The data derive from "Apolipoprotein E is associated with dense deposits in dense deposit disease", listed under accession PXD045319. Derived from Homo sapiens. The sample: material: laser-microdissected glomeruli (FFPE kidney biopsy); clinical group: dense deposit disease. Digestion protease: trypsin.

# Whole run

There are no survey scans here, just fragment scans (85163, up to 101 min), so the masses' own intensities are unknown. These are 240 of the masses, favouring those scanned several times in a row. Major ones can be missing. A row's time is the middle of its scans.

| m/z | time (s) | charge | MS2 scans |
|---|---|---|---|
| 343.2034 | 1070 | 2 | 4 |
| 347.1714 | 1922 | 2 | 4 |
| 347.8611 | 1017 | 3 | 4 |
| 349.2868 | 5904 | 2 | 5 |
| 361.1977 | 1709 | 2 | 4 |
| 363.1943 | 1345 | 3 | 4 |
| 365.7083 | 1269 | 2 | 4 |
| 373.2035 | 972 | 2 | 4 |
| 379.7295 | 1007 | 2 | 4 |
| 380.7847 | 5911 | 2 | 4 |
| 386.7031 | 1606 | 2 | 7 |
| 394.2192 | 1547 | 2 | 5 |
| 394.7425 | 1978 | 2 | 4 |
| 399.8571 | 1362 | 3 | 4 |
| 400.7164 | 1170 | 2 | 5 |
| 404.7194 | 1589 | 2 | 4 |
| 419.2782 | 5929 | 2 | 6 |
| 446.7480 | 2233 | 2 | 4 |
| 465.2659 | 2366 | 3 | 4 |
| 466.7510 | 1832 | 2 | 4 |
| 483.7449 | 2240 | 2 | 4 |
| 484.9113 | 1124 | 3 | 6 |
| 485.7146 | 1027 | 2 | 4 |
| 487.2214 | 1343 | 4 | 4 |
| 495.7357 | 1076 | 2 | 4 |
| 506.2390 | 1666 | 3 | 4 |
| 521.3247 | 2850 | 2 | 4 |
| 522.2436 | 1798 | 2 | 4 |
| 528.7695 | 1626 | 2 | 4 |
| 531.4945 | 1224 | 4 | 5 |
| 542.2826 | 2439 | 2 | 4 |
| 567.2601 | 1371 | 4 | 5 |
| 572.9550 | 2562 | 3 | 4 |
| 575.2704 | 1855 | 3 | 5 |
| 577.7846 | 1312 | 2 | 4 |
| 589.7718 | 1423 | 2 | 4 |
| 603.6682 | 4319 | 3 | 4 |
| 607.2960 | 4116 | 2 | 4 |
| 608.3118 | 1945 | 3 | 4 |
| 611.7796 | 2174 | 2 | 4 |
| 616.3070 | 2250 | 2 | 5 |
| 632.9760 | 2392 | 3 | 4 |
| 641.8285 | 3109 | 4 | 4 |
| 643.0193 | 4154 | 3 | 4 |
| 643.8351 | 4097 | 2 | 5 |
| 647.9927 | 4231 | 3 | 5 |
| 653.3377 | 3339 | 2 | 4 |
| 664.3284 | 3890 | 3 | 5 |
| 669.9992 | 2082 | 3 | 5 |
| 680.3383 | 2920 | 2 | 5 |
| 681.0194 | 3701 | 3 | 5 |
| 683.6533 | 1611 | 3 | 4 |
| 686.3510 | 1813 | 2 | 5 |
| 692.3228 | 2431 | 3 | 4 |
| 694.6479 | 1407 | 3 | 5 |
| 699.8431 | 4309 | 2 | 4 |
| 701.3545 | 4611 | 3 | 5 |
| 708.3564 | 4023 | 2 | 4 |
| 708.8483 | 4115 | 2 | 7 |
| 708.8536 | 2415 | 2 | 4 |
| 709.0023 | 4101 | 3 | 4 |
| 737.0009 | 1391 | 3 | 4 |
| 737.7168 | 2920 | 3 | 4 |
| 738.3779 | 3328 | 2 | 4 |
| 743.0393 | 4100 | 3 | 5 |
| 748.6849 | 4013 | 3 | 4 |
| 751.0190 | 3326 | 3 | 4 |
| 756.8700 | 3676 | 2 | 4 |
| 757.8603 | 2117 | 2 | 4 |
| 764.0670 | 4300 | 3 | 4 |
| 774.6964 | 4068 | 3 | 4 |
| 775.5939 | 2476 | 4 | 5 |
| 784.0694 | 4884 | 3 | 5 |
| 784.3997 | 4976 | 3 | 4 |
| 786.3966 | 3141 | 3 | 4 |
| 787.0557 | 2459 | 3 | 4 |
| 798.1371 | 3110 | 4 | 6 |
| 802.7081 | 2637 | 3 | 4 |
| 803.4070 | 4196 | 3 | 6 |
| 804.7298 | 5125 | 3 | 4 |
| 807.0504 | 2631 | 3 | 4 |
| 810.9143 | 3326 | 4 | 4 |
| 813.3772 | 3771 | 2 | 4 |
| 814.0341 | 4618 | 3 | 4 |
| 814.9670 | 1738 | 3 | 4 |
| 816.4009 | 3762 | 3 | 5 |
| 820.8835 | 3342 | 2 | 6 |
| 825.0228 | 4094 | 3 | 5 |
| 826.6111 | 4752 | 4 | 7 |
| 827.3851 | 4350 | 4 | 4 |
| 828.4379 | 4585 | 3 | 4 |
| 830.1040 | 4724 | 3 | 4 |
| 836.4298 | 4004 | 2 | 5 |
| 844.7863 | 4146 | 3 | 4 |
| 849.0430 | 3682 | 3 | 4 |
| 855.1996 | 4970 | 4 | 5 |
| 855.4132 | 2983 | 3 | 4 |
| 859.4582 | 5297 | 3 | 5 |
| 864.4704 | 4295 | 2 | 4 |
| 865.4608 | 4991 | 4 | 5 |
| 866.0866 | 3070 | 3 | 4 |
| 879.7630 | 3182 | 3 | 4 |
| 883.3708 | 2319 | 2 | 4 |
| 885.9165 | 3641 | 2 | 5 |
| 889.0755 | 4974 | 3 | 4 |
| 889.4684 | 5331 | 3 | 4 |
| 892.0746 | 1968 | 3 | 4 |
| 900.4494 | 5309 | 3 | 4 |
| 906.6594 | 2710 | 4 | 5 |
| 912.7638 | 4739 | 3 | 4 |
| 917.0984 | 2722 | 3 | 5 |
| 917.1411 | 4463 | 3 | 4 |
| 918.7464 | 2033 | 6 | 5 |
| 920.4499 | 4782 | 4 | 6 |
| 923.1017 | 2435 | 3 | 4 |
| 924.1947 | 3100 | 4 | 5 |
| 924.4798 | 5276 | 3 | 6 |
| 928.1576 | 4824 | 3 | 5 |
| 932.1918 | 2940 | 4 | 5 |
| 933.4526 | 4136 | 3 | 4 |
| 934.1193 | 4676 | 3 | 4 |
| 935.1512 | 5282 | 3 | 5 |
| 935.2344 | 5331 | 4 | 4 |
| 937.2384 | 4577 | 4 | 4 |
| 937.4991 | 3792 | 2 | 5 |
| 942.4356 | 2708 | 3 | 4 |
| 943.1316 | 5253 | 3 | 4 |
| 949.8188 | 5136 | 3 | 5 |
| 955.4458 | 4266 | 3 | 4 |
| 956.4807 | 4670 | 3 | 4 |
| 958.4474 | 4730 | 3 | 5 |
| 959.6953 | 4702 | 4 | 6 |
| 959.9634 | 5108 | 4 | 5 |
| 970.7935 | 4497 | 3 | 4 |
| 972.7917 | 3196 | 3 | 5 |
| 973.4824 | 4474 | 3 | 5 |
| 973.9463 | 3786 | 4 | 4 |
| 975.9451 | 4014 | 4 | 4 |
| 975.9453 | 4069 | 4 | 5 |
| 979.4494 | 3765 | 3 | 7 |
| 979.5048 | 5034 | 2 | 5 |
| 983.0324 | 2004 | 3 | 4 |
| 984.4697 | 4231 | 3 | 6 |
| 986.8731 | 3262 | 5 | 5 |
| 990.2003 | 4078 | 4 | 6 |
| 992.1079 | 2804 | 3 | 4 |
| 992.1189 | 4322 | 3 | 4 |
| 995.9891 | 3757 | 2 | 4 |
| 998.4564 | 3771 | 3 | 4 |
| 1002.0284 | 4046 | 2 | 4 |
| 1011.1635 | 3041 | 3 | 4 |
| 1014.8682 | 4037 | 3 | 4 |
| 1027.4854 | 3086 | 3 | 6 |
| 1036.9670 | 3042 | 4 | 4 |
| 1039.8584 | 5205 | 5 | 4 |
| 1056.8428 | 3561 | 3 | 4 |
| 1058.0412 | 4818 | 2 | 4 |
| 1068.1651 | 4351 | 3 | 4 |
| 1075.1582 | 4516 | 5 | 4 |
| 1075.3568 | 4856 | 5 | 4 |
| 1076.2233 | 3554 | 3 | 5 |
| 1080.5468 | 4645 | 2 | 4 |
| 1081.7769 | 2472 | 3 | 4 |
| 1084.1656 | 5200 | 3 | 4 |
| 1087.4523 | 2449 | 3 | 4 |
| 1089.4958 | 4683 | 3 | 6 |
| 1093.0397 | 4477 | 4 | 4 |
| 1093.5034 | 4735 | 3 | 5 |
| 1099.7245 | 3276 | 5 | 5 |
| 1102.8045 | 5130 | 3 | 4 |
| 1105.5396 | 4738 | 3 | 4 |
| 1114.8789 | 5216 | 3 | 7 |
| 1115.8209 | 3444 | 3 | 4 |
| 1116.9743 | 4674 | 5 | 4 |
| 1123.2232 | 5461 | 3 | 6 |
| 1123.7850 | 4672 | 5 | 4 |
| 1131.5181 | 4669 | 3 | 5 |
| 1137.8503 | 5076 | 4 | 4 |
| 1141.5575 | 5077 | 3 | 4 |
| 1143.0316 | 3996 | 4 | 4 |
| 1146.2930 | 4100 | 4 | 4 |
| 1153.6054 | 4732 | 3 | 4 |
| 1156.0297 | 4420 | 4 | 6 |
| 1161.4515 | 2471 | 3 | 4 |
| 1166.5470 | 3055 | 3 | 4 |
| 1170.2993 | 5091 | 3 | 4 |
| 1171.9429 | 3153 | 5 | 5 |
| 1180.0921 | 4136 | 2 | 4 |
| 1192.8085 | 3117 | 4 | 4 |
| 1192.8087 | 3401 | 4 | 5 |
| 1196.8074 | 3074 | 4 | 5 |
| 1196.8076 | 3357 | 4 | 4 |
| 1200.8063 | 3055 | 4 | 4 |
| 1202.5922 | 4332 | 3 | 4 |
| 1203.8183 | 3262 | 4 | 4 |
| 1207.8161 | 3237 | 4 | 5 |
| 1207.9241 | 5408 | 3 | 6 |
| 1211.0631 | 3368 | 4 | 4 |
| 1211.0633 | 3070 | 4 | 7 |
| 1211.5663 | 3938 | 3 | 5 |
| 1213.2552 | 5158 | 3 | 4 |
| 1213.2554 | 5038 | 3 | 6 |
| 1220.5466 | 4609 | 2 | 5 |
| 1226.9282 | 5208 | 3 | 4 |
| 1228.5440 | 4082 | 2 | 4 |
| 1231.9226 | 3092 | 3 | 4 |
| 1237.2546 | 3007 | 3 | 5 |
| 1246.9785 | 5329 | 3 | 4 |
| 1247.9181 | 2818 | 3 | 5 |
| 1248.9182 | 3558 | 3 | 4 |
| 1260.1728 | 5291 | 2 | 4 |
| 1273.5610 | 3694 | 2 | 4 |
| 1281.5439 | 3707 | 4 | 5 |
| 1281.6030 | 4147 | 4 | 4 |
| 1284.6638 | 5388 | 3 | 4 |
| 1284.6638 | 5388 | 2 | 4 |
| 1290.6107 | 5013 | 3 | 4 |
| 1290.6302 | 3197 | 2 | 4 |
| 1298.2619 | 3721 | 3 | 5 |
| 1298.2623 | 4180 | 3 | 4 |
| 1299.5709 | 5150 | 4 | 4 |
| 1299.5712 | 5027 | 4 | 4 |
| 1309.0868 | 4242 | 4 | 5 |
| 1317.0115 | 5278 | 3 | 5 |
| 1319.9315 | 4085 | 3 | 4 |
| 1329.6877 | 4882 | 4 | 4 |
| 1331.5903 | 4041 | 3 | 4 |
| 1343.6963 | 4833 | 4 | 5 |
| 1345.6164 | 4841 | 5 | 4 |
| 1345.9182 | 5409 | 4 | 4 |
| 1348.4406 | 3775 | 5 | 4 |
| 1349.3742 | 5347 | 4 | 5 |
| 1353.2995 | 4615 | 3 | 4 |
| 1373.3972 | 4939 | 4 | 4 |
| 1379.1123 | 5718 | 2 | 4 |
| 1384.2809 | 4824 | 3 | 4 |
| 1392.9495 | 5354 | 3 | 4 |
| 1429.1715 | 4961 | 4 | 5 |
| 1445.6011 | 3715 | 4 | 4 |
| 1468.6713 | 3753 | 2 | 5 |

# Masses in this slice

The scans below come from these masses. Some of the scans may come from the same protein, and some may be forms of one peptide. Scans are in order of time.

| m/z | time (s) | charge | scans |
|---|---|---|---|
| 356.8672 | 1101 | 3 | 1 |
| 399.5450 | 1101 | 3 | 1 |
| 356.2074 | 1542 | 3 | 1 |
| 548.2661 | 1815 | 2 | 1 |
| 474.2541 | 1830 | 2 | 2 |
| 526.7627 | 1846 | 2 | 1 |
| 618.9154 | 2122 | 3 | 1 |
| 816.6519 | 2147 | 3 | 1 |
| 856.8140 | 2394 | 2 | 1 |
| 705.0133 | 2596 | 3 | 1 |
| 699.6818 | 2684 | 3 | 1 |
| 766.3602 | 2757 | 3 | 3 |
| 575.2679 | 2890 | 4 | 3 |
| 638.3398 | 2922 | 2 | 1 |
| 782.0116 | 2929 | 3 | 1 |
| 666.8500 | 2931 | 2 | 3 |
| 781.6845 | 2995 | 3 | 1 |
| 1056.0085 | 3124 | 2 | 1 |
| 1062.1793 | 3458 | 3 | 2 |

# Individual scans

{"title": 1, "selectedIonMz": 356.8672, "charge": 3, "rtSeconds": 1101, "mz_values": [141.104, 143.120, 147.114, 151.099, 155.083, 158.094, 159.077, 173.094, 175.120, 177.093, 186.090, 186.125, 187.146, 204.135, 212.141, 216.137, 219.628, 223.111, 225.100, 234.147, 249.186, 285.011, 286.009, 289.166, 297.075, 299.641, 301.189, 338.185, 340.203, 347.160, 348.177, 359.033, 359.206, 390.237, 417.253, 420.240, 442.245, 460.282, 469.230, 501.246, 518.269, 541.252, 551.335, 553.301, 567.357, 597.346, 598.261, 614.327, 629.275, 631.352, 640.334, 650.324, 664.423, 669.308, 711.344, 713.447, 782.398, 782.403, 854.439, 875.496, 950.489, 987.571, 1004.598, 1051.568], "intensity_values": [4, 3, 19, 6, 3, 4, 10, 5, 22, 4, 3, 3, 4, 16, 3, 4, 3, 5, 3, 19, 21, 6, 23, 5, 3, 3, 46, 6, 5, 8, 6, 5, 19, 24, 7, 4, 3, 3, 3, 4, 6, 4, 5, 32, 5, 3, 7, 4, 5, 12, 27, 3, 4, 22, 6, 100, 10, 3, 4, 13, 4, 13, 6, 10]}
Peak labels:
| m/z | ion |
|---|---|
| 147.114 | y1+ |
| 204.135 | y2+ |
| 301.189 | y3+ |
| 151.099 | y3++ |
| 219.628 | y4++ |
| 551.335 | y5+ |
| 664.423 | y6+ |
| 518.269 | b4+ |
| 631.352 | b5+ |
| 186.125 | y2-H2O+ |
| 420.240 | y4-H2O+ |
| 212.141 | b2-CH4SO+ |
| 501.246 | b4-NH3+ |
| 567.357 | b5-CH4SO+ |
| 614.327 | b5-NH3+ |
Interpretation: KM(ox)EILHPGK (prob. 0.99)

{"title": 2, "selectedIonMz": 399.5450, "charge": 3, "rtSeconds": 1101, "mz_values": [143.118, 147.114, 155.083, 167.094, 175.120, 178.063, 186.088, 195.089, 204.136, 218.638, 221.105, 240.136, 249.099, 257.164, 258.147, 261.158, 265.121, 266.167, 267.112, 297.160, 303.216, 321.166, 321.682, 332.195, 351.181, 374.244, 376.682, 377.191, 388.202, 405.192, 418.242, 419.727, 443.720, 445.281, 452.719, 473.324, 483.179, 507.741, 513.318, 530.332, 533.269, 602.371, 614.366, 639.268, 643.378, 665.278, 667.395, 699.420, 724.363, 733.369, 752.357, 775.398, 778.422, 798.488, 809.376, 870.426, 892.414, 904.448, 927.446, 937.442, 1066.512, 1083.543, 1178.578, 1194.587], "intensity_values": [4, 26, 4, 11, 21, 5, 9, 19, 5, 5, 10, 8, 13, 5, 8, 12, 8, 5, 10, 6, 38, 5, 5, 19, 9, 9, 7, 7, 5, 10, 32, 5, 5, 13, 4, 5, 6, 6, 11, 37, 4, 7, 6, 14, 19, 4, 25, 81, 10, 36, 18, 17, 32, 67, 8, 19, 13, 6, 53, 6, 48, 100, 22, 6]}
Peak labels:
| m/z | ion |
|---|---|
| 147.114 | y1+ |
| 332.195 | y3+ |
| 445.281 | y4+ |
| 733.369 | y6+ |
| 870.426 | y7+ |
| 927.446 | y8+ |
| 1083.543 | y9+ |
| 752.357 | b6+ |
| 376.682 | b6++ |
| 257.164 | y2-H2O+ |
| 258.147 | y2-NH3+ |
| 1066.512 | y9-NH3+ |
| 904.448 | b8-H2O+ |
| 724.363 | a6+ |
| 351.181 | int. K(fo)GH |
| 483.179 | int. GHC(cam)Q |
Interpretation: LK(fo)GHC(cam)QLGQK (prob. 0.85)

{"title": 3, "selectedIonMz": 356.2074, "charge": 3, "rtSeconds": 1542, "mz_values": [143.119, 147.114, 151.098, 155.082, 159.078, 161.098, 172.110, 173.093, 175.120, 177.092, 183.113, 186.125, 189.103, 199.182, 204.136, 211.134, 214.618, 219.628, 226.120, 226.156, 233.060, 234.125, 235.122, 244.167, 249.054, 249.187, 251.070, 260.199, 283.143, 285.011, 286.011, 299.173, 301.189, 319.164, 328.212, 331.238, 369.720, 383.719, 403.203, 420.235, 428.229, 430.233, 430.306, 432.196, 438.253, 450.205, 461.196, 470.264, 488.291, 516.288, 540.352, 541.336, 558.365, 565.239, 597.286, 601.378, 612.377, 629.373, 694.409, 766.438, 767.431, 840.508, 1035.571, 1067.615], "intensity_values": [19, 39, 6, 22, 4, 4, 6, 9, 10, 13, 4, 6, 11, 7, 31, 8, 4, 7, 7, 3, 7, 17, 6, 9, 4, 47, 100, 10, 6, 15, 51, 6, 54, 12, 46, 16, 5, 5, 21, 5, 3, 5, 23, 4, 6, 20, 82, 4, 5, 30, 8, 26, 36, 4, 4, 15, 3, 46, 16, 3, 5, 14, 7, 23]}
Relative to scan 1, this peptide measures about 1.98 Da lighter. Recurring here: that scan's y1+, y2+, y3+, y3++ and y4++. Shifted by that mass: that scan's b4+ to 516.288, b5+ to 629.373.
Peak labels:
| m/z | ion |
|---|---|
| 147.114 | y1+ |
| 204.136 | y2+ |
| 301.189 | y3+ |
| 151.098 | y3++ |
| 438.253 | y4+ |
| 219.628 | y4++ |
| 403.203 | b3+ |
| 516.288 | b4+ |
| 629.373 | b5+ |
| 766.438 | b6+ |
| 383.719 | b6++ |
| 186.125 | y2-H2O+ |
| 420.235 | y4-H2O+ |
| 488.291 | a4+ |
| 601.378 | a5+ |
Interpretation: K(me)MEILHPGK (prob. 0.90)

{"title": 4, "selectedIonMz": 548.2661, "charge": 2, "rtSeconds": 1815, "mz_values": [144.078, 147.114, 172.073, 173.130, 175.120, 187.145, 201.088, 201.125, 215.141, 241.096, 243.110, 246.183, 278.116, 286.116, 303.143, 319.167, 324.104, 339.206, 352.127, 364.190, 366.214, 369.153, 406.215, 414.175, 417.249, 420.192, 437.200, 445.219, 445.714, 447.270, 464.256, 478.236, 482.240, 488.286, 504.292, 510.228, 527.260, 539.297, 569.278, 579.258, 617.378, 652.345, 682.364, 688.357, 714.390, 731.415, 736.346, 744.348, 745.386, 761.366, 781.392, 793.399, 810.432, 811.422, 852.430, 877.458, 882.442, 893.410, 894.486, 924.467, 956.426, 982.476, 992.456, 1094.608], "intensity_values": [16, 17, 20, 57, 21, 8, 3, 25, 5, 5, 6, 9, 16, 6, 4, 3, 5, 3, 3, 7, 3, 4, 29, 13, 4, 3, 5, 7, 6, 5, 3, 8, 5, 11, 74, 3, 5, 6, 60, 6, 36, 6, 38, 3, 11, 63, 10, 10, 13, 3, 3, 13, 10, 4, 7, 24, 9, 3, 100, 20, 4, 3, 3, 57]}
Peak labels:
| m/z | ion |
|---|---|
| 147.114 | y1+ |
| 246.183 | y2+ |
| 406.215 | y3+ |
| 569.278 | y4+ |
| 682.364 | y5+ |
| 924.467 | y7+ |
| 172.073 | b2+ |
| 286.116 | b3+ |
| 414.175 | b4+ |
| 527.260 | b5+ |
| 793.399 | y6-NH3+ |
| 510.228 | b5-NH3+ |
| 144.078 | a2+ |
Interpretation: (cam)-GGNQLYC(cam)VK (prob. 0.70)

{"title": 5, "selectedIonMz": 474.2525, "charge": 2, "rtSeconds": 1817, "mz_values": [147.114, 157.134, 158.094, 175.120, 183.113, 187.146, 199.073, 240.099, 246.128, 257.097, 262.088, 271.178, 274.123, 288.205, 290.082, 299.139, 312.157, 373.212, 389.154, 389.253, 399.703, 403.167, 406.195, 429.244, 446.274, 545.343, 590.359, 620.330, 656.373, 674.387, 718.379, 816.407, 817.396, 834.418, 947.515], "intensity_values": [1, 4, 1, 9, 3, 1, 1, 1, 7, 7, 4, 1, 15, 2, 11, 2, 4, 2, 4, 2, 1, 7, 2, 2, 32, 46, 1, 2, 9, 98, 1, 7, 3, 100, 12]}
Peak labels:
| m/z | ion |
|---|---|
| 175.120 | y1+ |
| 288.205 | y2+ |
| 389.253 | y3+ |
| 446.274 | y4+ |
| 545.343 | y5+ |
| 674.387 | y6+ |
| 834.418 | y7+ |
| 274.123 | b2+ |
| 403.167 | b3+ |
| 158.094 | y1-NH3+ |
| 271.178 | y2-NH3+ |
| 429.244 | y4-NH3+ |
| 656.373 | y6-H2O+ |
| 816.407 | y7-H2O+ |
| 817.396 | y7-NH3+ |
| 246.128 | a2+ |
| 262.088 | int. C(cam)E-CO |
| 290.082 | int. C(cam)E |
| 389.154 | int. C(cam)EV |
Interpretation: IC(cam)EVGTIR (prob. 0.99)

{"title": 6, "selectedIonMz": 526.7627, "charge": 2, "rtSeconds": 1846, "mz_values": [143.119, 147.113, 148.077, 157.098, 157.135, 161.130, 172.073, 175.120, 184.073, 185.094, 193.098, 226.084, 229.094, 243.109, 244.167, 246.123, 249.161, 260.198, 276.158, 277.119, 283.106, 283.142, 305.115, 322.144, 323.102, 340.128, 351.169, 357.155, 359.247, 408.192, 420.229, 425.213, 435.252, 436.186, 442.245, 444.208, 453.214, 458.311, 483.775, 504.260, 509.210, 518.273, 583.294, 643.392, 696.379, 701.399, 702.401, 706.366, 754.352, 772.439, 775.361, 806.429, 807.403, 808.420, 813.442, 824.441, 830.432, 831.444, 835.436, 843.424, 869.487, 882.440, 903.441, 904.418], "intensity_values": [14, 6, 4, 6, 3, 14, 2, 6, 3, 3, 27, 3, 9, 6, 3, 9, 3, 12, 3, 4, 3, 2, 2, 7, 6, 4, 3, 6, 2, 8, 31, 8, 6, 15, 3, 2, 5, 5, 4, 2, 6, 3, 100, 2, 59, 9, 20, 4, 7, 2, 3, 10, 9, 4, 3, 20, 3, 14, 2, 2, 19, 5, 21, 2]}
Peak labels:
| m/z | ion |
|---|---|
| 147.113 | y1+ |
| 420.229 | y3+ |
| 583.294 | y4+ |
| 696.379 | y5+ |
| 824.441 | y6+ |
| 229.094 | b3+ |
| 357.155 | b4+ |
| 807.403 | y6-NH3+ |
| 340.128 | b4-NH3+ |
| 453.214 | b5-NH3+ |
| 172.073 | int. GN |
| 243.109 | int. NQ |
Interpretation: GGNQLYC(pam)VK (prob. 0.75)

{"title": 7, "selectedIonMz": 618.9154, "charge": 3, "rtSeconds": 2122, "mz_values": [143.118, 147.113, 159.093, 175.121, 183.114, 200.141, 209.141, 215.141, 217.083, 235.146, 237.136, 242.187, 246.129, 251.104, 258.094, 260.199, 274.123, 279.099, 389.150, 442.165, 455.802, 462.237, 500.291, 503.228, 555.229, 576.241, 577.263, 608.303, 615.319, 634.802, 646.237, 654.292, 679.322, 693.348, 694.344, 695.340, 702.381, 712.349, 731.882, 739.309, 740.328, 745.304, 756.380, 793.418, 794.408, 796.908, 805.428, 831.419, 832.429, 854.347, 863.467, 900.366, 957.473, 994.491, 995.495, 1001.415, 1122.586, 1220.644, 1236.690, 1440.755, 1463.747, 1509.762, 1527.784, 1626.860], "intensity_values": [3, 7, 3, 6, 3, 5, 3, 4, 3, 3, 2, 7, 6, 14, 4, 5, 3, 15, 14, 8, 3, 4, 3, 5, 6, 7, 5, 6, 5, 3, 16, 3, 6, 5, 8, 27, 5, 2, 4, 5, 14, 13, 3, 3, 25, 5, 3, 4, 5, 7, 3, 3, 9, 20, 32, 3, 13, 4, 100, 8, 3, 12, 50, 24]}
Peak labels:
| m/z | ion |
|---|---|
| 147.113 | y1+ |
| 462.237 | y3+ |
| 577.263 | y4+ |
| 740.328 | y5+ |
| 900.366 | y6+ |
| 1001.415 | y7+ |
| 576.241 | b5+ |
| 739.309 | b6+ |
| 854.347 | b7+ |
| 442.165 | y6-NH3++ |
| 159.093 | Imm-W |
Interpretation: K(me)ESC(cam)GYDTC(cam)YDWEK (prob. 0.40)

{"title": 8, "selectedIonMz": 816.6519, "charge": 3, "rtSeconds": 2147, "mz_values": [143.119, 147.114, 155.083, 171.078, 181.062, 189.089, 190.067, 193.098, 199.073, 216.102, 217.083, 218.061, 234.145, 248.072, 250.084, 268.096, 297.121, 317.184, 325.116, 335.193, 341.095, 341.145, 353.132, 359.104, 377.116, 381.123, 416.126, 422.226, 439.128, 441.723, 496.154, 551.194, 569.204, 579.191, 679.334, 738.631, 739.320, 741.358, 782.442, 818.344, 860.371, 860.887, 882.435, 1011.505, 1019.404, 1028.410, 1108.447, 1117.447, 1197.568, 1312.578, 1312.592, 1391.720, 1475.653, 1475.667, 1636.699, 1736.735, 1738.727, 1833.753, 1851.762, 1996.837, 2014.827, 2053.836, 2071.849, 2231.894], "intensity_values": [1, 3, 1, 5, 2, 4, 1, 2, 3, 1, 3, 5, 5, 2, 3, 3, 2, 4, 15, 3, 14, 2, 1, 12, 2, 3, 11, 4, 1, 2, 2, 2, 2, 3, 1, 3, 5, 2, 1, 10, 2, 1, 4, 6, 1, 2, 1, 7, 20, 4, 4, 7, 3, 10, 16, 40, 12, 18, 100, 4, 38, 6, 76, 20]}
Peak labels:
| m/z | ion |
|---|---|
| 147.114 | y1+ |
| 234.145 | y2+ |
| 335.193 | y3+ |
| 422.226 | y4+ |
| 882.435 | y8+ |
| 441.723 | y8++ |
| 1197.568 | y10+ |
| 1312.578 | y11+ |
| 1475.653 | y12+ |
| 818.344 | y13++ |
| 1736.735 | y14+ |
| 1851.762 | y15+ |
| 2014.827 | y16+ |
| 2071.849 | y17+ |
| 2231.894 | y18+ |
| 217.083 | b2+ |
| 377.116 | b3+ |
| 317.184 | y3-H2O+ |
| 1833.753 | y15-H2O+ |
| 1996.837 | y16-H2O+ |
| 2053.836 | y17-H2O+ |
| 199.073 | b2-H2O+ |
| 359.104 | b3-H2O+ |
| 416.126 | b4-H2O+ |
| 579.191 | b5-H2O+ |
| 189.089 | a2+ |
| 190.067 | int. C(cam)G-CO |
| 218.061 | int. C(cam)G |
| 248.072 | int. SC(cam) |
| 381.123 | int. C(cam)GY |
| 439.128 | int. C(cam)YD |
| 496.154 | int. C(cam)GYD |
Interpretation: ESC(cam)GYDTC(cam)YDWEK(me)C(cam)SASTSK (prob. 0.85)

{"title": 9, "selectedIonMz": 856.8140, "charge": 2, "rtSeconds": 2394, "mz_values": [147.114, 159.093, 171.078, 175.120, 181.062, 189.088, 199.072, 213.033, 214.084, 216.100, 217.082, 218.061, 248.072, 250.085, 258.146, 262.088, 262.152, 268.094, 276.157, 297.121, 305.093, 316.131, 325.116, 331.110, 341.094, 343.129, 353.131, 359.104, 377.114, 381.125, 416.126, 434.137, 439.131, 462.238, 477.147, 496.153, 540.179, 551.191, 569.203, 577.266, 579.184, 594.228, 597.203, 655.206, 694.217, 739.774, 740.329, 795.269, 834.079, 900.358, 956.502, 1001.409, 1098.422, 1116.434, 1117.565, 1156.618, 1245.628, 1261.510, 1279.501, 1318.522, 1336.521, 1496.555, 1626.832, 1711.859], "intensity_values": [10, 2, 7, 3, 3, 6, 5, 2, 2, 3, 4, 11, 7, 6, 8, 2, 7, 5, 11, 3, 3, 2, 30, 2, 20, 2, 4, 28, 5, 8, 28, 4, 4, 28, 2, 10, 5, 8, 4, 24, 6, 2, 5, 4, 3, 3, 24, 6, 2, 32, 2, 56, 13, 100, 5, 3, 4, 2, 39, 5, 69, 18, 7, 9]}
Relative to scan 8, the neutral mass is about 735.32 Da lighter. Shared peaks include that scan's b2+, b3+ and y1+. Moved by the same mass: scan 8's y10+ to 462.238 (y3+ here), y11+ to 577.266 (y4+ here), y12+ to 740.329 (y5+ here), y14+ to 1001.409 (y7+ here), y15+ to 1116.434 (y8+ here).
Peak labels:
| m/z | ion |
|---|---|
| 147.114 | y1+ |
| 276.157 | y2+ |
| 462.238 | y3+ |
| 577.266 | y4+ |
| 740.329 | y5+ |
| 900.358 | y6+ |
| 1001.409 | y7+ |
| 1116.434 | y8+ |
| 1279.501 | y9+ |
| 1336.521 | y10+ |
| 1496.555 | y11+ |
| 217.082 | b2+ |
| 377.114 | b3+ |
| 434.137 | b4+ |
| 597.203 | b5+ |
| 258.146 | y2-H2O+ |
| 1098.422 | y8-H2O+ |
| 1318.522 | y10-H2O+ |
| 739.774 | y11-H2O++ |
| 199.072 | b2-H2O+ |
| 359.104 | b3-H2O+ |
| 416.126 | b4-H2O+ |
| 579.184 | b5-H2O+ |
| 694.217 | b6-H2O+ |
| 795.269 | b7-H2O+ |
| 189.088 | a2+ |
| 569.203 | a5+ |
| 218.061 | int. C(cam)G |
| 248.072 | int. SC(cam) |
| 262.088 | int. TC(cam) |
| 305.093 | int. SC(cam)G |
| 316.131 | int. WE |
| 381.125 | int. C(cam)GY |
| 439.131 | int. C(cam)YD |
| 496.153 | int. C(cam)GYD |
| 540.179 | int. YDTC(cam) |
| 159.093 | Imm-W |
Interpretation: ESC(cam)GYDTC(cam)YDWEK (prob. 0.99)

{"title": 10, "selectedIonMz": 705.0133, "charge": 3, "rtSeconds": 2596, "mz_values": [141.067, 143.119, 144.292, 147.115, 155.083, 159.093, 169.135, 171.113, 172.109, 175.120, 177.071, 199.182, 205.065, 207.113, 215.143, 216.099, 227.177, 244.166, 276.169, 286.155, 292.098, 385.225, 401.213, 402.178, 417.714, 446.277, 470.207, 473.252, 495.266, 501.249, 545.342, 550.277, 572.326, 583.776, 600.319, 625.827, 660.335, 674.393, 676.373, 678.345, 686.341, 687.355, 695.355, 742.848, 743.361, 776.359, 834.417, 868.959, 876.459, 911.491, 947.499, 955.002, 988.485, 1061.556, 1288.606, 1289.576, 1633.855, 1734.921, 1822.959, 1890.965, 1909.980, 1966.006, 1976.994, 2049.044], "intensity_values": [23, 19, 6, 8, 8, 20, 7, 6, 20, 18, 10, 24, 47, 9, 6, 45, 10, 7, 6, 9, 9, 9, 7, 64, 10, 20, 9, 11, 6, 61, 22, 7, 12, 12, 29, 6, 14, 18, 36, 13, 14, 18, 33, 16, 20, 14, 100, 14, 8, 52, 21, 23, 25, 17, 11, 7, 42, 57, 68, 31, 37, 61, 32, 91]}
Relative to scan 5, the neutral mass is about 1165.53 Da heavier. The peaks in common include that scan's y1+, y4+, y5+, y6+ and y7+.
Peak labels:
| m/z | ion |
|---|---|
| 175.120 | y1+ |
| 446.277 | y4+ |
| 545.342 | y5+ |
| 674.393 | y6+ |
| 834.417 | y7+ |
| 417.714 | y7++ |
| 947.499 | y8+ |
| 1061.556 | y9+ |
| 1633.855 | y14+ |
| 1734.921 | y15+ |
| 911.491 | y16++ |
| 955.002 | y17++ |
| 1966.006 | y18+ |
| 205.065 | b2+ |
| 292.098 | b3+ |
| 470.207 | b9++ |
| 583.776 | b11++ |
| 1890.965 | y17-H2O+ |
| 141.067 | b2-CH4SO+ |
| 177.071 | a2+ |
| 501.249 | int. LNIC(cam) |
Interpretation: M(ox)GSSTSEK(me)TLNIC(cam)EVGTIR (prob. 0.70) / M(ox)GSSTSE(me)KTLNIC(cam)EVGTIR (prob. 0.15)
The peaks do not settle the modification site.

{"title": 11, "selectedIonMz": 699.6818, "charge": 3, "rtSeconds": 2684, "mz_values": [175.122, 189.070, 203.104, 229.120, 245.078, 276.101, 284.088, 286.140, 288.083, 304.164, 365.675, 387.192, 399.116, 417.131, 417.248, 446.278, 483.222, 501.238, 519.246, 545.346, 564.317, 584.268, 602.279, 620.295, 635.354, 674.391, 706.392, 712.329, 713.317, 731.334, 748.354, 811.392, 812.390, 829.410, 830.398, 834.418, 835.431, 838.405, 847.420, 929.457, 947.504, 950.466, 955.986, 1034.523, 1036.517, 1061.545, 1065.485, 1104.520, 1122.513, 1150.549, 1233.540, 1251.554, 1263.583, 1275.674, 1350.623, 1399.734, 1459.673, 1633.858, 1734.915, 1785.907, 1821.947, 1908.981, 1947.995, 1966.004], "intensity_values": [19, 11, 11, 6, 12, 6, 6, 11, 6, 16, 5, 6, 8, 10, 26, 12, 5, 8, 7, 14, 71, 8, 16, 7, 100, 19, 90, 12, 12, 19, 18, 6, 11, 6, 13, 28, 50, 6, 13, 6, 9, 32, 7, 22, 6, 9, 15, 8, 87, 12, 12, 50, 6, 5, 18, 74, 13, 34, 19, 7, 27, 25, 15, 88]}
Relative to scan 5, this peptide measures about 1149.53 Da heavier. The peaks in common include scan 5's y1+, y4+, y5+, y6+ and y7+.
Peak labels:
| m/z | ion |
|---|---|
| 175.122 | y1+ |
| 446.278 | y4+ |
| 545.346 | y5+ |
| 674.391 | y6+ |
| 834.418 | y7+ |
| 947.504 | y8+ |
| 1061.545 | y9+ |
| 1275.674 | y11+ |
| 1633.858 | y14+ |
| 1734.915 | y15+ |
| 1821.947 | y16+ |
| 1908.981 | y17+ |
| 1966.004 | y18+ |
| 189.070 | b2+ |
| 276.101 | b3+ |
| 1036.517 | b10+ |
| 1150.549 | b11+ |
| 712.329 | b13++ |
| 1947.995 | y18-H2O+ |
| 286.140 | int. EVG |
| 387.192 | int. EVGT |
Interpretation: MGSSTSEK(me)TLNIC(cam)EVGTIR (prob. 0.75) / MGSSTSE(me)KTLNIC(cam)EVGTIR (prob. 0.15)
The peaks do not settle the modification site.

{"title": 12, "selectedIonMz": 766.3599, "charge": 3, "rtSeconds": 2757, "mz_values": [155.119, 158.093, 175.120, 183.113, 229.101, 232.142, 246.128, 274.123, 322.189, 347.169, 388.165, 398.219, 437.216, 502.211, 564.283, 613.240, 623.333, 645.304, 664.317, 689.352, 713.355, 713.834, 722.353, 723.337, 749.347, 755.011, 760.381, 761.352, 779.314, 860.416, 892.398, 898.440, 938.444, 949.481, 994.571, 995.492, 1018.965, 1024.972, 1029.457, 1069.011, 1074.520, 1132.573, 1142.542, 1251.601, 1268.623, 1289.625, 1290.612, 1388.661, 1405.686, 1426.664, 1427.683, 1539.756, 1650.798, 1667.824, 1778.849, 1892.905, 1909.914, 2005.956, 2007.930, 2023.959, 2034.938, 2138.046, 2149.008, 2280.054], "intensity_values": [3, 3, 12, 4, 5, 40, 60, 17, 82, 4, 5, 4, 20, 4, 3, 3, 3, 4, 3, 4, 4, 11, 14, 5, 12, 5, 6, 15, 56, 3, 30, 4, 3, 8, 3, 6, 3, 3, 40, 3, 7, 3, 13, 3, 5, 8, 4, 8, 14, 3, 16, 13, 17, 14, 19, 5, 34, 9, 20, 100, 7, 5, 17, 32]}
Peak labels:
| m/z | ion |
|---|---|
| 175.120 | y1+ |
| 232.142 | y2+ |
| 347.169 | y3+ |
| 779.314 | y7+ |
| 892.398 | y8+ |
| 1029.457 | y9+ |
| 1142.542 | y10+ |
| 645.304 | y11++ |
| 1426.664 | y12+ |
| 713.834 | y12++ |
| 1539.756 | y13+ |
| 1667.824 | y14+ |
| 898.440 | y15++ |
| 1909.914 | y16+ |
| 2023.959 | y17+ |
| 274.123 | b2+ |
| 388.165 | b3+ |
| 502.211 | b4+ |
| 1268.623 | b10+ |
| 1405.686 | b11+ |
| 158.093 | y1-NH3+ |
| 1650.798 | y14-NH3+ |
| 1778.849 | y15-NH3+ |
| 1892.905 | y16-NH3+ |
| 2005.956 | y17-H2O+ |
| 613.240 | b5-NH3+ |
| 1251.601 | b10-NH3+ |
| 1388.661 | b11-NH3+ |
| 246.128 | a2+ |
| 398.219 | int. LHF |
Interpretation: C(cam)LNNQQLHFLHIGSC(cam)QDGR (prob. 0.99)

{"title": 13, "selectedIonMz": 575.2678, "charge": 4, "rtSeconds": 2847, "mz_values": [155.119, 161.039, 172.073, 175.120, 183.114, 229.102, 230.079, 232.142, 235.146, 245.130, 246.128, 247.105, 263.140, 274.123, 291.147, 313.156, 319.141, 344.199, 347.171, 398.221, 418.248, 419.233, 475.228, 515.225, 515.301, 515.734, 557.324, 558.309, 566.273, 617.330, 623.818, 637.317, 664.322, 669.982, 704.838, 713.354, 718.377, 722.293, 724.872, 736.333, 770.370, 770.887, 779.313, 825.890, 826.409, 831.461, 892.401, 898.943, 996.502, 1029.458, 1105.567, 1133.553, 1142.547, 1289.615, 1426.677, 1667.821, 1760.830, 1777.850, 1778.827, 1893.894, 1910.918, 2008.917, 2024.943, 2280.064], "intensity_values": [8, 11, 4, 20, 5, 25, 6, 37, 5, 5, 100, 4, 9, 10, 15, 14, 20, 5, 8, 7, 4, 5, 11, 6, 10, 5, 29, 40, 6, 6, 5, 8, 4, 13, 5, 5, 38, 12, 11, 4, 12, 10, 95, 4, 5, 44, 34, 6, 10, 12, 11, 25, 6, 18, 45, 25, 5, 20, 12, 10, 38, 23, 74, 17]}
Peak labels:
| m/z | ion |
|---|---|
| 175.120 | y1+ |
| 232.142 | y2+ |
| 347.171 | y3+ |
| 475.228 | y4+ |
| 722.293 | y6+ |
| 779.313 | y7+ |
| 892.401 | y8+ |
| 1029.458 | y9+ |
| 515.225 | y9++ |
| 1142.547 | y10+ |
| 1289.615 | y11+ |
| 1426.677 | y12+ |
| 1667.821 | y14+ |
| 1910.918 | y16+ |
| 2024.943 | y17+ |
| 713.354 | y18+++ |
| 274.123 | b2+ |
| 704.838 | y12-H2O++ |
| 825.890 | y14-NH3++ |
| 1777.850 | y15-H2O+ |
| 1778.827 | y15-NH3+ |
| 1893.894 | y16-NH3+ |
| 246.128 | a2+ |
| 230.079 | int. NN(deam) |
| 398.221 | int. LHF |
Interpretation: C(cam)LNN(deam)QQLHFLHIGSC(cam)QDGR (prob. 0.30) / C(cam)LN(deam)NQQLHFLHIGSC(cam)QDGR (prob. 0.30) / C(cam)LNNQ(deam)QLHFLHIGSC(cam)QDGR (prob. 0.25) / C(cam)LNNQQ(deam)LHFLHIGSC(cam)QDGR (prob. 0.15)
The peaks do not settle the modification site.

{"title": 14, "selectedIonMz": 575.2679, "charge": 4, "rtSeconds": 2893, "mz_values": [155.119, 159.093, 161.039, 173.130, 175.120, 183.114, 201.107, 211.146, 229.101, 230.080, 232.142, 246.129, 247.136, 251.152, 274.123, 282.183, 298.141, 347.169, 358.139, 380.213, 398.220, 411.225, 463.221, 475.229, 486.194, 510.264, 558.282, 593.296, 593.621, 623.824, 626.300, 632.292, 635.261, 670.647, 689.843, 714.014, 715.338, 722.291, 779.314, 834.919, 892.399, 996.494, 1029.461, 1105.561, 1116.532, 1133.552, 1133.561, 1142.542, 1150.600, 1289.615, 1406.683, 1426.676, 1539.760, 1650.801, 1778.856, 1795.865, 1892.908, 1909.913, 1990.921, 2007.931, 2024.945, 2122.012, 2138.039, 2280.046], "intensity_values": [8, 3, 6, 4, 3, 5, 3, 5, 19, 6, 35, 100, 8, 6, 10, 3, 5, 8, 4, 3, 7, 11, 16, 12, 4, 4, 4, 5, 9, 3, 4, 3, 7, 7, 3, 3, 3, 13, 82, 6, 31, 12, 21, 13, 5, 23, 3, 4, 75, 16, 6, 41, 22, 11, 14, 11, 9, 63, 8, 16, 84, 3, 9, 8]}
Peak labels:
| m/z | ion |
|---|---|
| 175.120 | y1+ |
| 232.142 | y2+ |
| 347.169 | y3+ |
| 475.229 | y4+ |
| 635.261 | y5+ |
| 722.291 | y6+ |
| 779.314 | y7+ |
| 892.399 | y8+ |
| 1029.461 | y9+ |
| 1142.542 | y10+ |
| 1289.615 | y11+ |
| 1426.676 | y12+ |
| 1539.760 | y13+ |
| 1795.865 | y15+ |
| 2024.945 | y17+ |
| 2138.039 | y18+ |
| 274.123 | b2+ |
| 1406.683 | b11+ |
| 1650.801 | y14-NH3+ |
| 1778.856 | y15-NH3+ |
| 1892.908 | y16-H2O+ |
| 2007.931 | y17-NH3+ |
| 626.300 | b10-H2O++ |
| 246.129 | a2+ |
| 230.080 | int. NN(deam) |
| 251.152 | int. LH |
| 358.139 | int. NN(deam)Q |
| 398.220 | int. LHF |
Interpretation: C(cam)LNN(deam)QQLHFLHIGSC(cam)QDGR (prob. 0.35) / C(cam)LN(deam)NQQLHFLHIGSC(cam)QDGR (prob. 0.35) / C(cam)LNNQQ(deam)LHFLHIGSC(cam)QDGR (prob. 0.15) / C(cam)LNNQ(deam)QLHFLHIGSC(cam)QDGR (prob. 0.05)
The peaks do not settle the modification site.

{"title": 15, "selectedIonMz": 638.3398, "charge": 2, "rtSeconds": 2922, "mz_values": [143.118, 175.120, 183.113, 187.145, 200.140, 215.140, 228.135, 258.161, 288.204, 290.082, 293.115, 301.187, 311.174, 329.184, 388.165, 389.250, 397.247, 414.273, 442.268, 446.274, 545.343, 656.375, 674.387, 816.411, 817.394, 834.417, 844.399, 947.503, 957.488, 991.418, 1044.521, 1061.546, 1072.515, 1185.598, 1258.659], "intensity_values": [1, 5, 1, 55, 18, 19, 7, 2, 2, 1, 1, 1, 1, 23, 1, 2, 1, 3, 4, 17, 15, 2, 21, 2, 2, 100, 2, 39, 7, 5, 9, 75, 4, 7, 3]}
Relative to scan 5, this peptide measures about 328.17 Da heavier. The peaks in common include scan 5's y1+, y2+, y3+, y4+, y5+, y6+ and y7+.
Peak labels:
| m/z | ion |
|---|---|
| 175.120 | y1+ |
| 288.204 | y2+ |
| 389.250 | y3+ |
| 446.274 | y4+ |
| 545.343 | y5+ |
| 674.387 | y6+ |
| 834.417 | y7+ |
| 947.503 | y8+ |
| 1061.546 | y9+ |
| 215.140 | b2+ |
| 329.184 | b3+ |
| 442.268 | b4+ |
| 656.375 | y6-H2O+ |
| 816.411 | y7-H2O+ |
| 817.394 | y7-NH3+ |
| 1044.521 | y9-NH3+ |
| 311.174 | b3-H2O+ |
| 187.145 | a2+ |
| 301.187 | a3+ |
| 414.273 | a4+ |
| 200.140 | int. LN-CO |
| 228.135 | int. LN |
| 290.082 | int. C(cam)E |
| 388.165 | int. NIC(cam) |
Interpretation: TLNIC(cam)EVGTIR (prob. 0.99)

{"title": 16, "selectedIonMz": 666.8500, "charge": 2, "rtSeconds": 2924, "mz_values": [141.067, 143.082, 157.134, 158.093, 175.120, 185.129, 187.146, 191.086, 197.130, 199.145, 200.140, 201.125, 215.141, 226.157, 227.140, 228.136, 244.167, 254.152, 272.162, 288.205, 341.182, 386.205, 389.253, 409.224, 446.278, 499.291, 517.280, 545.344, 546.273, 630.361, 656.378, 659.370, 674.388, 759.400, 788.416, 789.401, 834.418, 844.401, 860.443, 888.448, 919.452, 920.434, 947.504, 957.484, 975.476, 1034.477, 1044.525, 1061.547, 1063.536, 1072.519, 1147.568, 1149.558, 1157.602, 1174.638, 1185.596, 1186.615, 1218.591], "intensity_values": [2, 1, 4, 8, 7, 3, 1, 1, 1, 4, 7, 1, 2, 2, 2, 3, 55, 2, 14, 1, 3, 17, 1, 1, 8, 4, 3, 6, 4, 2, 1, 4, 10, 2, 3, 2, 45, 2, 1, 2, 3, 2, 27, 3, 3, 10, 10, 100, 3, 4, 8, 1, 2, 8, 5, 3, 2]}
Relative to scan 15, the neutral mass is about 57.02 Da heavier. Shared peaks include that scan's y2+, y3+, y4+, y5+, y6+, y7+, y8+ and y9+. Shifted by that mass: that scan's b2+ to 272.162, b3+ to 386.205, b4+ to 499.291.
Peak labels:
| m/z | ion |
|---|---|
| 175.120 | y1+ |
| 288.205 | y2+ |
| 389.253 | y3+ |
| 446.278 | y4+ |
| 545.344 | y5+ |
| 674.388 | y6+ |
| 834.418 | y7+ |
| 947.504 | y8+ |
| 1061.547 | y9+ |
| 1174.638 | y10+ |
| 272.162 | b2+ |
| 386.205 | b3+ |
| 499.291 | b4+ |
| 158.093 | y1-NH3+ |
| 656.378 | y6-H2O+ |
| 1044.525 | y9-NH3+ |
| 1157.602 | y10-NH3+ |
| 254.152 | b2-H2O+ |
| 244.167 | a2+ |
| 187.146 | int. TI-CO |
| 197.130 | int. TI-H2O |
| 200.140 | int. LN-CO |
| 215.141 | int. TI |
| 228.136 | int. LN |
Interpretation: (cam)-TLNIC(cam)EVGTIR (prob. 0.80)

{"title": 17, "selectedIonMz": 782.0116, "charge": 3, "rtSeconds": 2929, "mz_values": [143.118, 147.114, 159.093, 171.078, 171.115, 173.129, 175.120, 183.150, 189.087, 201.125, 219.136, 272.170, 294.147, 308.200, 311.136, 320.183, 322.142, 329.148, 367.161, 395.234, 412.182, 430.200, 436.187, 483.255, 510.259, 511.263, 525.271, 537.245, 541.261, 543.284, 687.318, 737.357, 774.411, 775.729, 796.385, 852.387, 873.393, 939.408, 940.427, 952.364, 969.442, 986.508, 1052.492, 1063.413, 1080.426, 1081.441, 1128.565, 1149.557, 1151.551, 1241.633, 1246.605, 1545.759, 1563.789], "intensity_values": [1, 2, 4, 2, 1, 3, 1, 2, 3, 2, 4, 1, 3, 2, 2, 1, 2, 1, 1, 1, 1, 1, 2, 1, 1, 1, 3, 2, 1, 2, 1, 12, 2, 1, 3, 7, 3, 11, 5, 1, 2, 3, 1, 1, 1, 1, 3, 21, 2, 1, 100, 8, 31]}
Peak labels:
| m/z | ion |
|---|---|
| 147.114 | y1+ |
| 436.187 | y3+ |
| 537.245 | y4+ |
| 737.357 | y6+ |
| 852.387 | y7+ |
| 939.408 | y8+ |
| 1052.492 | y9+ |
| 1149.557 | y10+ |
| 1246.605 | y11+ |
| 1080.426 | b9-H2O+ |
| 173.129 | int. IS-CO |
| 201.125 | int. IS |
| 308.200 | int. PPI |
| 395.234 | int. PPIS |
| 510.259 | int. PPISN(deam) |
| 159.093 | Imm-W |
Interpretation: YTC(cam)QGNSWTPPISN(deam)SLTC(cam)EK (prob. 0.90)

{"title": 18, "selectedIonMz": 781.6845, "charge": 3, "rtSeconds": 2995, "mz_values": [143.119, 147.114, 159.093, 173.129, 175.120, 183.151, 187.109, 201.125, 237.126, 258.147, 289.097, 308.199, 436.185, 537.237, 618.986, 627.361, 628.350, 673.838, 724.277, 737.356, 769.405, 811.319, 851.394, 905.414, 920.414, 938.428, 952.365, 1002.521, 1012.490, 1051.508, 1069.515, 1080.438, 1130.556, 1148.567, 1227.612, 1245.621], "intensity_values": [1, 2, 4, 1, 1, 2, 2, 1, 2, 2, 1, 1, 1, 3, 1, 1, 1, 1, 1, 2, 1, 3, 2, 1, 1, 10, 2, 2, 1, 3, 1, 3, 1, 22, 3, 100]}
Relative to scan 17, this peptide measures about 0.98 Da lighter. Shared peaks include that scan's y1+, y3+, y4+ and y6+. Shifted by that mass: scan 17's y7+ to 851.394, y8+ to 938.428, y9+ to 1051.508, y10+ to 1148.567, y11+ to 1245.621.
Peak labels:
| m/z | ion |
|---|---|
| 147.114 | y1+ |
| 436.185 | y3+ |
| 537.237 | y4+ |
| 737.356 | y6+ |
| 851.394 | y7+ |
| 938.428 | y8+ |
| 1051.508 | y9+ |
| 1148.567 | y10+ |
| 1245.621 | y11+ |
| 673.838 | y12++ |
| 724.277 | b6+ |
| 811.319 | b7+ |
| 258.147 | y2-H2O+ |
| 920.414 | y8-H2O+ |
| 1130.556 | y10-H2O+ |
| 1227.612 | y11-H2O+ |
| 1080.438 | b9-H2O+ |
| 237.126 | a2+ |
| 173.129 | int. IS-CO |
| 201.125 | int. IS |
| 289.097 | int. C(cam)Q |
| 308.199 | int. PPI |
| 159.093 | Imm-W |
Interpretation: YTC(cam)QGNSWTPPISNSLTC(cam)EK (prob. 0.99)

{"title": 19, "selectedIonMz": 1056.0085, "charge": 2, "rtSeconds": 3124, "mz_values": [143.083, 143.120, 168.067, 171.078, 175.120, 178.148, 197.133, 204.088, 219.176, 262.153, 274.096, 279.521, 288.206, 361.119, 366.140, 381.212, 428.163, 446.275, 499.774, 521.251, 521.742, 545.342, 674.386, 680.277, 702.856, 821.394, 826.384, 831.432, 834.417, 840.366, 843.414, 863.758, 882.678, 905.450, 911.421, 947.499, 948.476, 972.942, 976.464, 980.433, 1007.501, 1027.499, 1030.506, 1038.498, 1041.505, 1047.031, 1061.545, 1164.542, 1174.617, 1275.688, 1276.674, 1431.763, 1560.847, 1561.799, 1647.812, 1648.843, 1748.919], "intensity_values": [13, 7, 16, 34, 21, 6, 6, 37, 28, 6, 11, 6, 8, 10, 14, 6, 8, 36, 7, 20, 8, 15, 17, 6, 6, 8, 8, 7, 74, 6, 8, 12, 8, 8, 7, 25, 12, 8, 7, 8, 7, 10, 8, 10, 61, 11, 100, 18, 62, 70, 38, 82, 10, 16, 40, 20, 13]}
Relative to scan 15, this peptide measures about 835.34 Da heavier. Recurring here: scan 15's y1+, y2+, y4+, y5+, y6+, y7+, y8+ and y9+. Shifted by that mass: that scan's b3+ to 1164.542 (b11+ here).
Peak labels:
| m/z | ion |
|---|---|
| 175.120 | y1+ |
| 288.206 | y2+ |
| 446.275 | y4+ |
| 545.342 | y5+ |
| 674.386 | y6+ |
| 834.417 | y7+ |
| 947.499 | y8+ |
| 1061.545 | y9+ |
| 1174.617 | y10+ |
| 1275.688 | y11+ |
| 1431.763 | y12+ |
| 1647.812 | y14+ |
| 1748.919 | y15+ |
| 1164.542 | b11+ |
Interpretation: MGSSTSEK(fo)TLNIC(cam)EVGTIR (prob. 0.90)

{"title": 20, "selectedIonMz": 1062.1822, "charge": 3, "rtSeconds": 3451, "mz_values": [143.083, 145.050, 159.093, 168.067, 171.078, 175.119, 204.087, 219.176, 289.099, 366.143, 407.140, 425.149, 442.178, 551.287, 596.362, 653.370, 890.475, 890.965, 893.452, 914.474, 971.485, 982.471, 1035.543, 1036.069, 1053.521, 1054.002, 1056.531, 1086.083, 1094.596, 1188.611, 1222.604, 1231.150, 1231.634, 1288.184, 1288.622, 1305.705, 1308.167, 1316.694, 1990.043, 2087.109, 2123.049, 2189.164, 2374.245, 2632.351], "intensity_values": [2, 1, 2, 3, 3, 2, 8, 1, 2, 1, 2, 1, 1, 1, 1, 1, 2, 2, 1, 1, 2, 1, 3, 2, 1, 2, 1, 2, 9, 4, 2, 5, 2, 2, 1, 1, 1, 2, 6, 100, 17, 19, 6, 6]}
Peak labels:
| m/z | ion |
|---|---|
| 890.475 | y15++ |
| 1990.043 | y17+ |
| 2087.109 | y18+ |
| 1094.596 | y19++ |
| 2374.245 | y20+ |
| 1231.150 | y21++ |
| 1288.184 | y22++ |
| 2632.351 | y23+ |
| 1316.694 | y23++ |
| 425.149 | b3+ |
| 1035.543 | y18-NH3++ |
| 1086.083 | y19-NH3++ |
| 1222.604 | y21-NH3++ |
| 1308.167 | y23-NH3++ |
| 407.140 | b3-H2O+ |
| 1056.531 | parent-NH3+++ |
| 289.099 | int. C(cam)Q |
| 159.093 | Imm-W |
Interpretation: YTC(cam)QGNSWTPPISNSLTC(cam)EKDTLTK(ac)LK (prob. 0.20) / YTC(cam)QGNSWTPPISNSLTC(cam)EK(ac)DTLTKLK (prob. 0.15)
The peaks do not settle the modification site.

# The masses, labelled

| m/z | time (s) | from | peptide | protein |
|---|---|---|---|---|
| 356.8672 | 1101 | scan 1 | KM(ox)EILHPGK | C6 |
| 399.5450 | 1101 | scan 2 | LK(fo)GHC(cam)QLGQK | C6 |
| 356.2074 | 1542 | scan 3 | K(me)MEILHPGK | C6 |
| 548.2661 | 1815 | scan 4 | (cam)-GGNQLYC(cam)VK (uncertain) | C6, if the peptide is right |
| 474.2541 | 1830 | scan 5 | IC(cam)EVGTIR | C6 |
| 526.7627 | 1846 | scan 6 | GGNQLYC(pam)VK (uncertain) | C6, if the peptide is right |
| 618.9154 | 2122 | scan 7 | K(me)ESC(cam)GYDTC(cam)YDWEK (only a guess) | C6, if the peptide is right |
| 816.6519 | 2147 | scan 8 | ESC(cam)GYDTC(cam)YDWEK(me)C(cam)SASTSK | C6 |
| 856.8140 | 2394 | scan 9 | ESC(cam)GYDTC(cam)YDWEK | C6 |
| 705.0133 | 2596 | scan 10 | M(ox)GSSTSEK(me)TLNIC(cam)EVGTIR (site uncertain) | C6 |
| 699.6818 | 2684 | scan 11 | MGSSTSEK(me)TLNIC(cam)EVGTIR (site uncertain) | C6 |
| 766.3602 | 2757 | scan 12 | C(cam)LNNQQLHFLHIGSC(cam)QDGR | C6 |
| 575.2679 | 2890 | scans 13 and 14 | C(cam)LNN(deam)QQLHFLHIGSC(cam)QDGR (site uncertain) | C6 |
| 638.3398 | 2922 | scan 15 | TLNIC(cam)EVGTIR | C6 |
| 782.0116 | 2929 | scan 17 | YTC(cam)QGNSWTPPISN(deam)SLTC(cam)EK | C6 |
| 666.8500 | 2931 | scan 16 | (cam)-TLNIC(cam)EVGTIR (uncertain) | C6, if the peptide is right |
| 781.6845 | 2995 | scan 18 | YTC(cam)QGNSWTPPISNSLTC(cam)EK | C6 |
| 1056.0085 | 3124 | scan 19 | MGSSTSEK(fo)TLNIC(cam)EVGTIR | C6 |
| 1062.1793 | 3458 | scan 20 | YTC(cam)QGNSWTPPISNSLTC(cam)EKDTLTK(ac)LK (only a guess) | C6, if the peptide is right |

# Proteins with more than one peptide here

- Scans 1, 2, 3, 5, 8, 9, 10, 11, 12, 13, 14, 15, 17, 18 and 19: 9 peptides of Complement component C6 (C6, P13671). These scans cover residues 744-763, 769-778, 823-841, 860-879, 900-918 and 923-931 of its 934 residues. Scans 4, 6, 7, 16 and 20 may belong here too.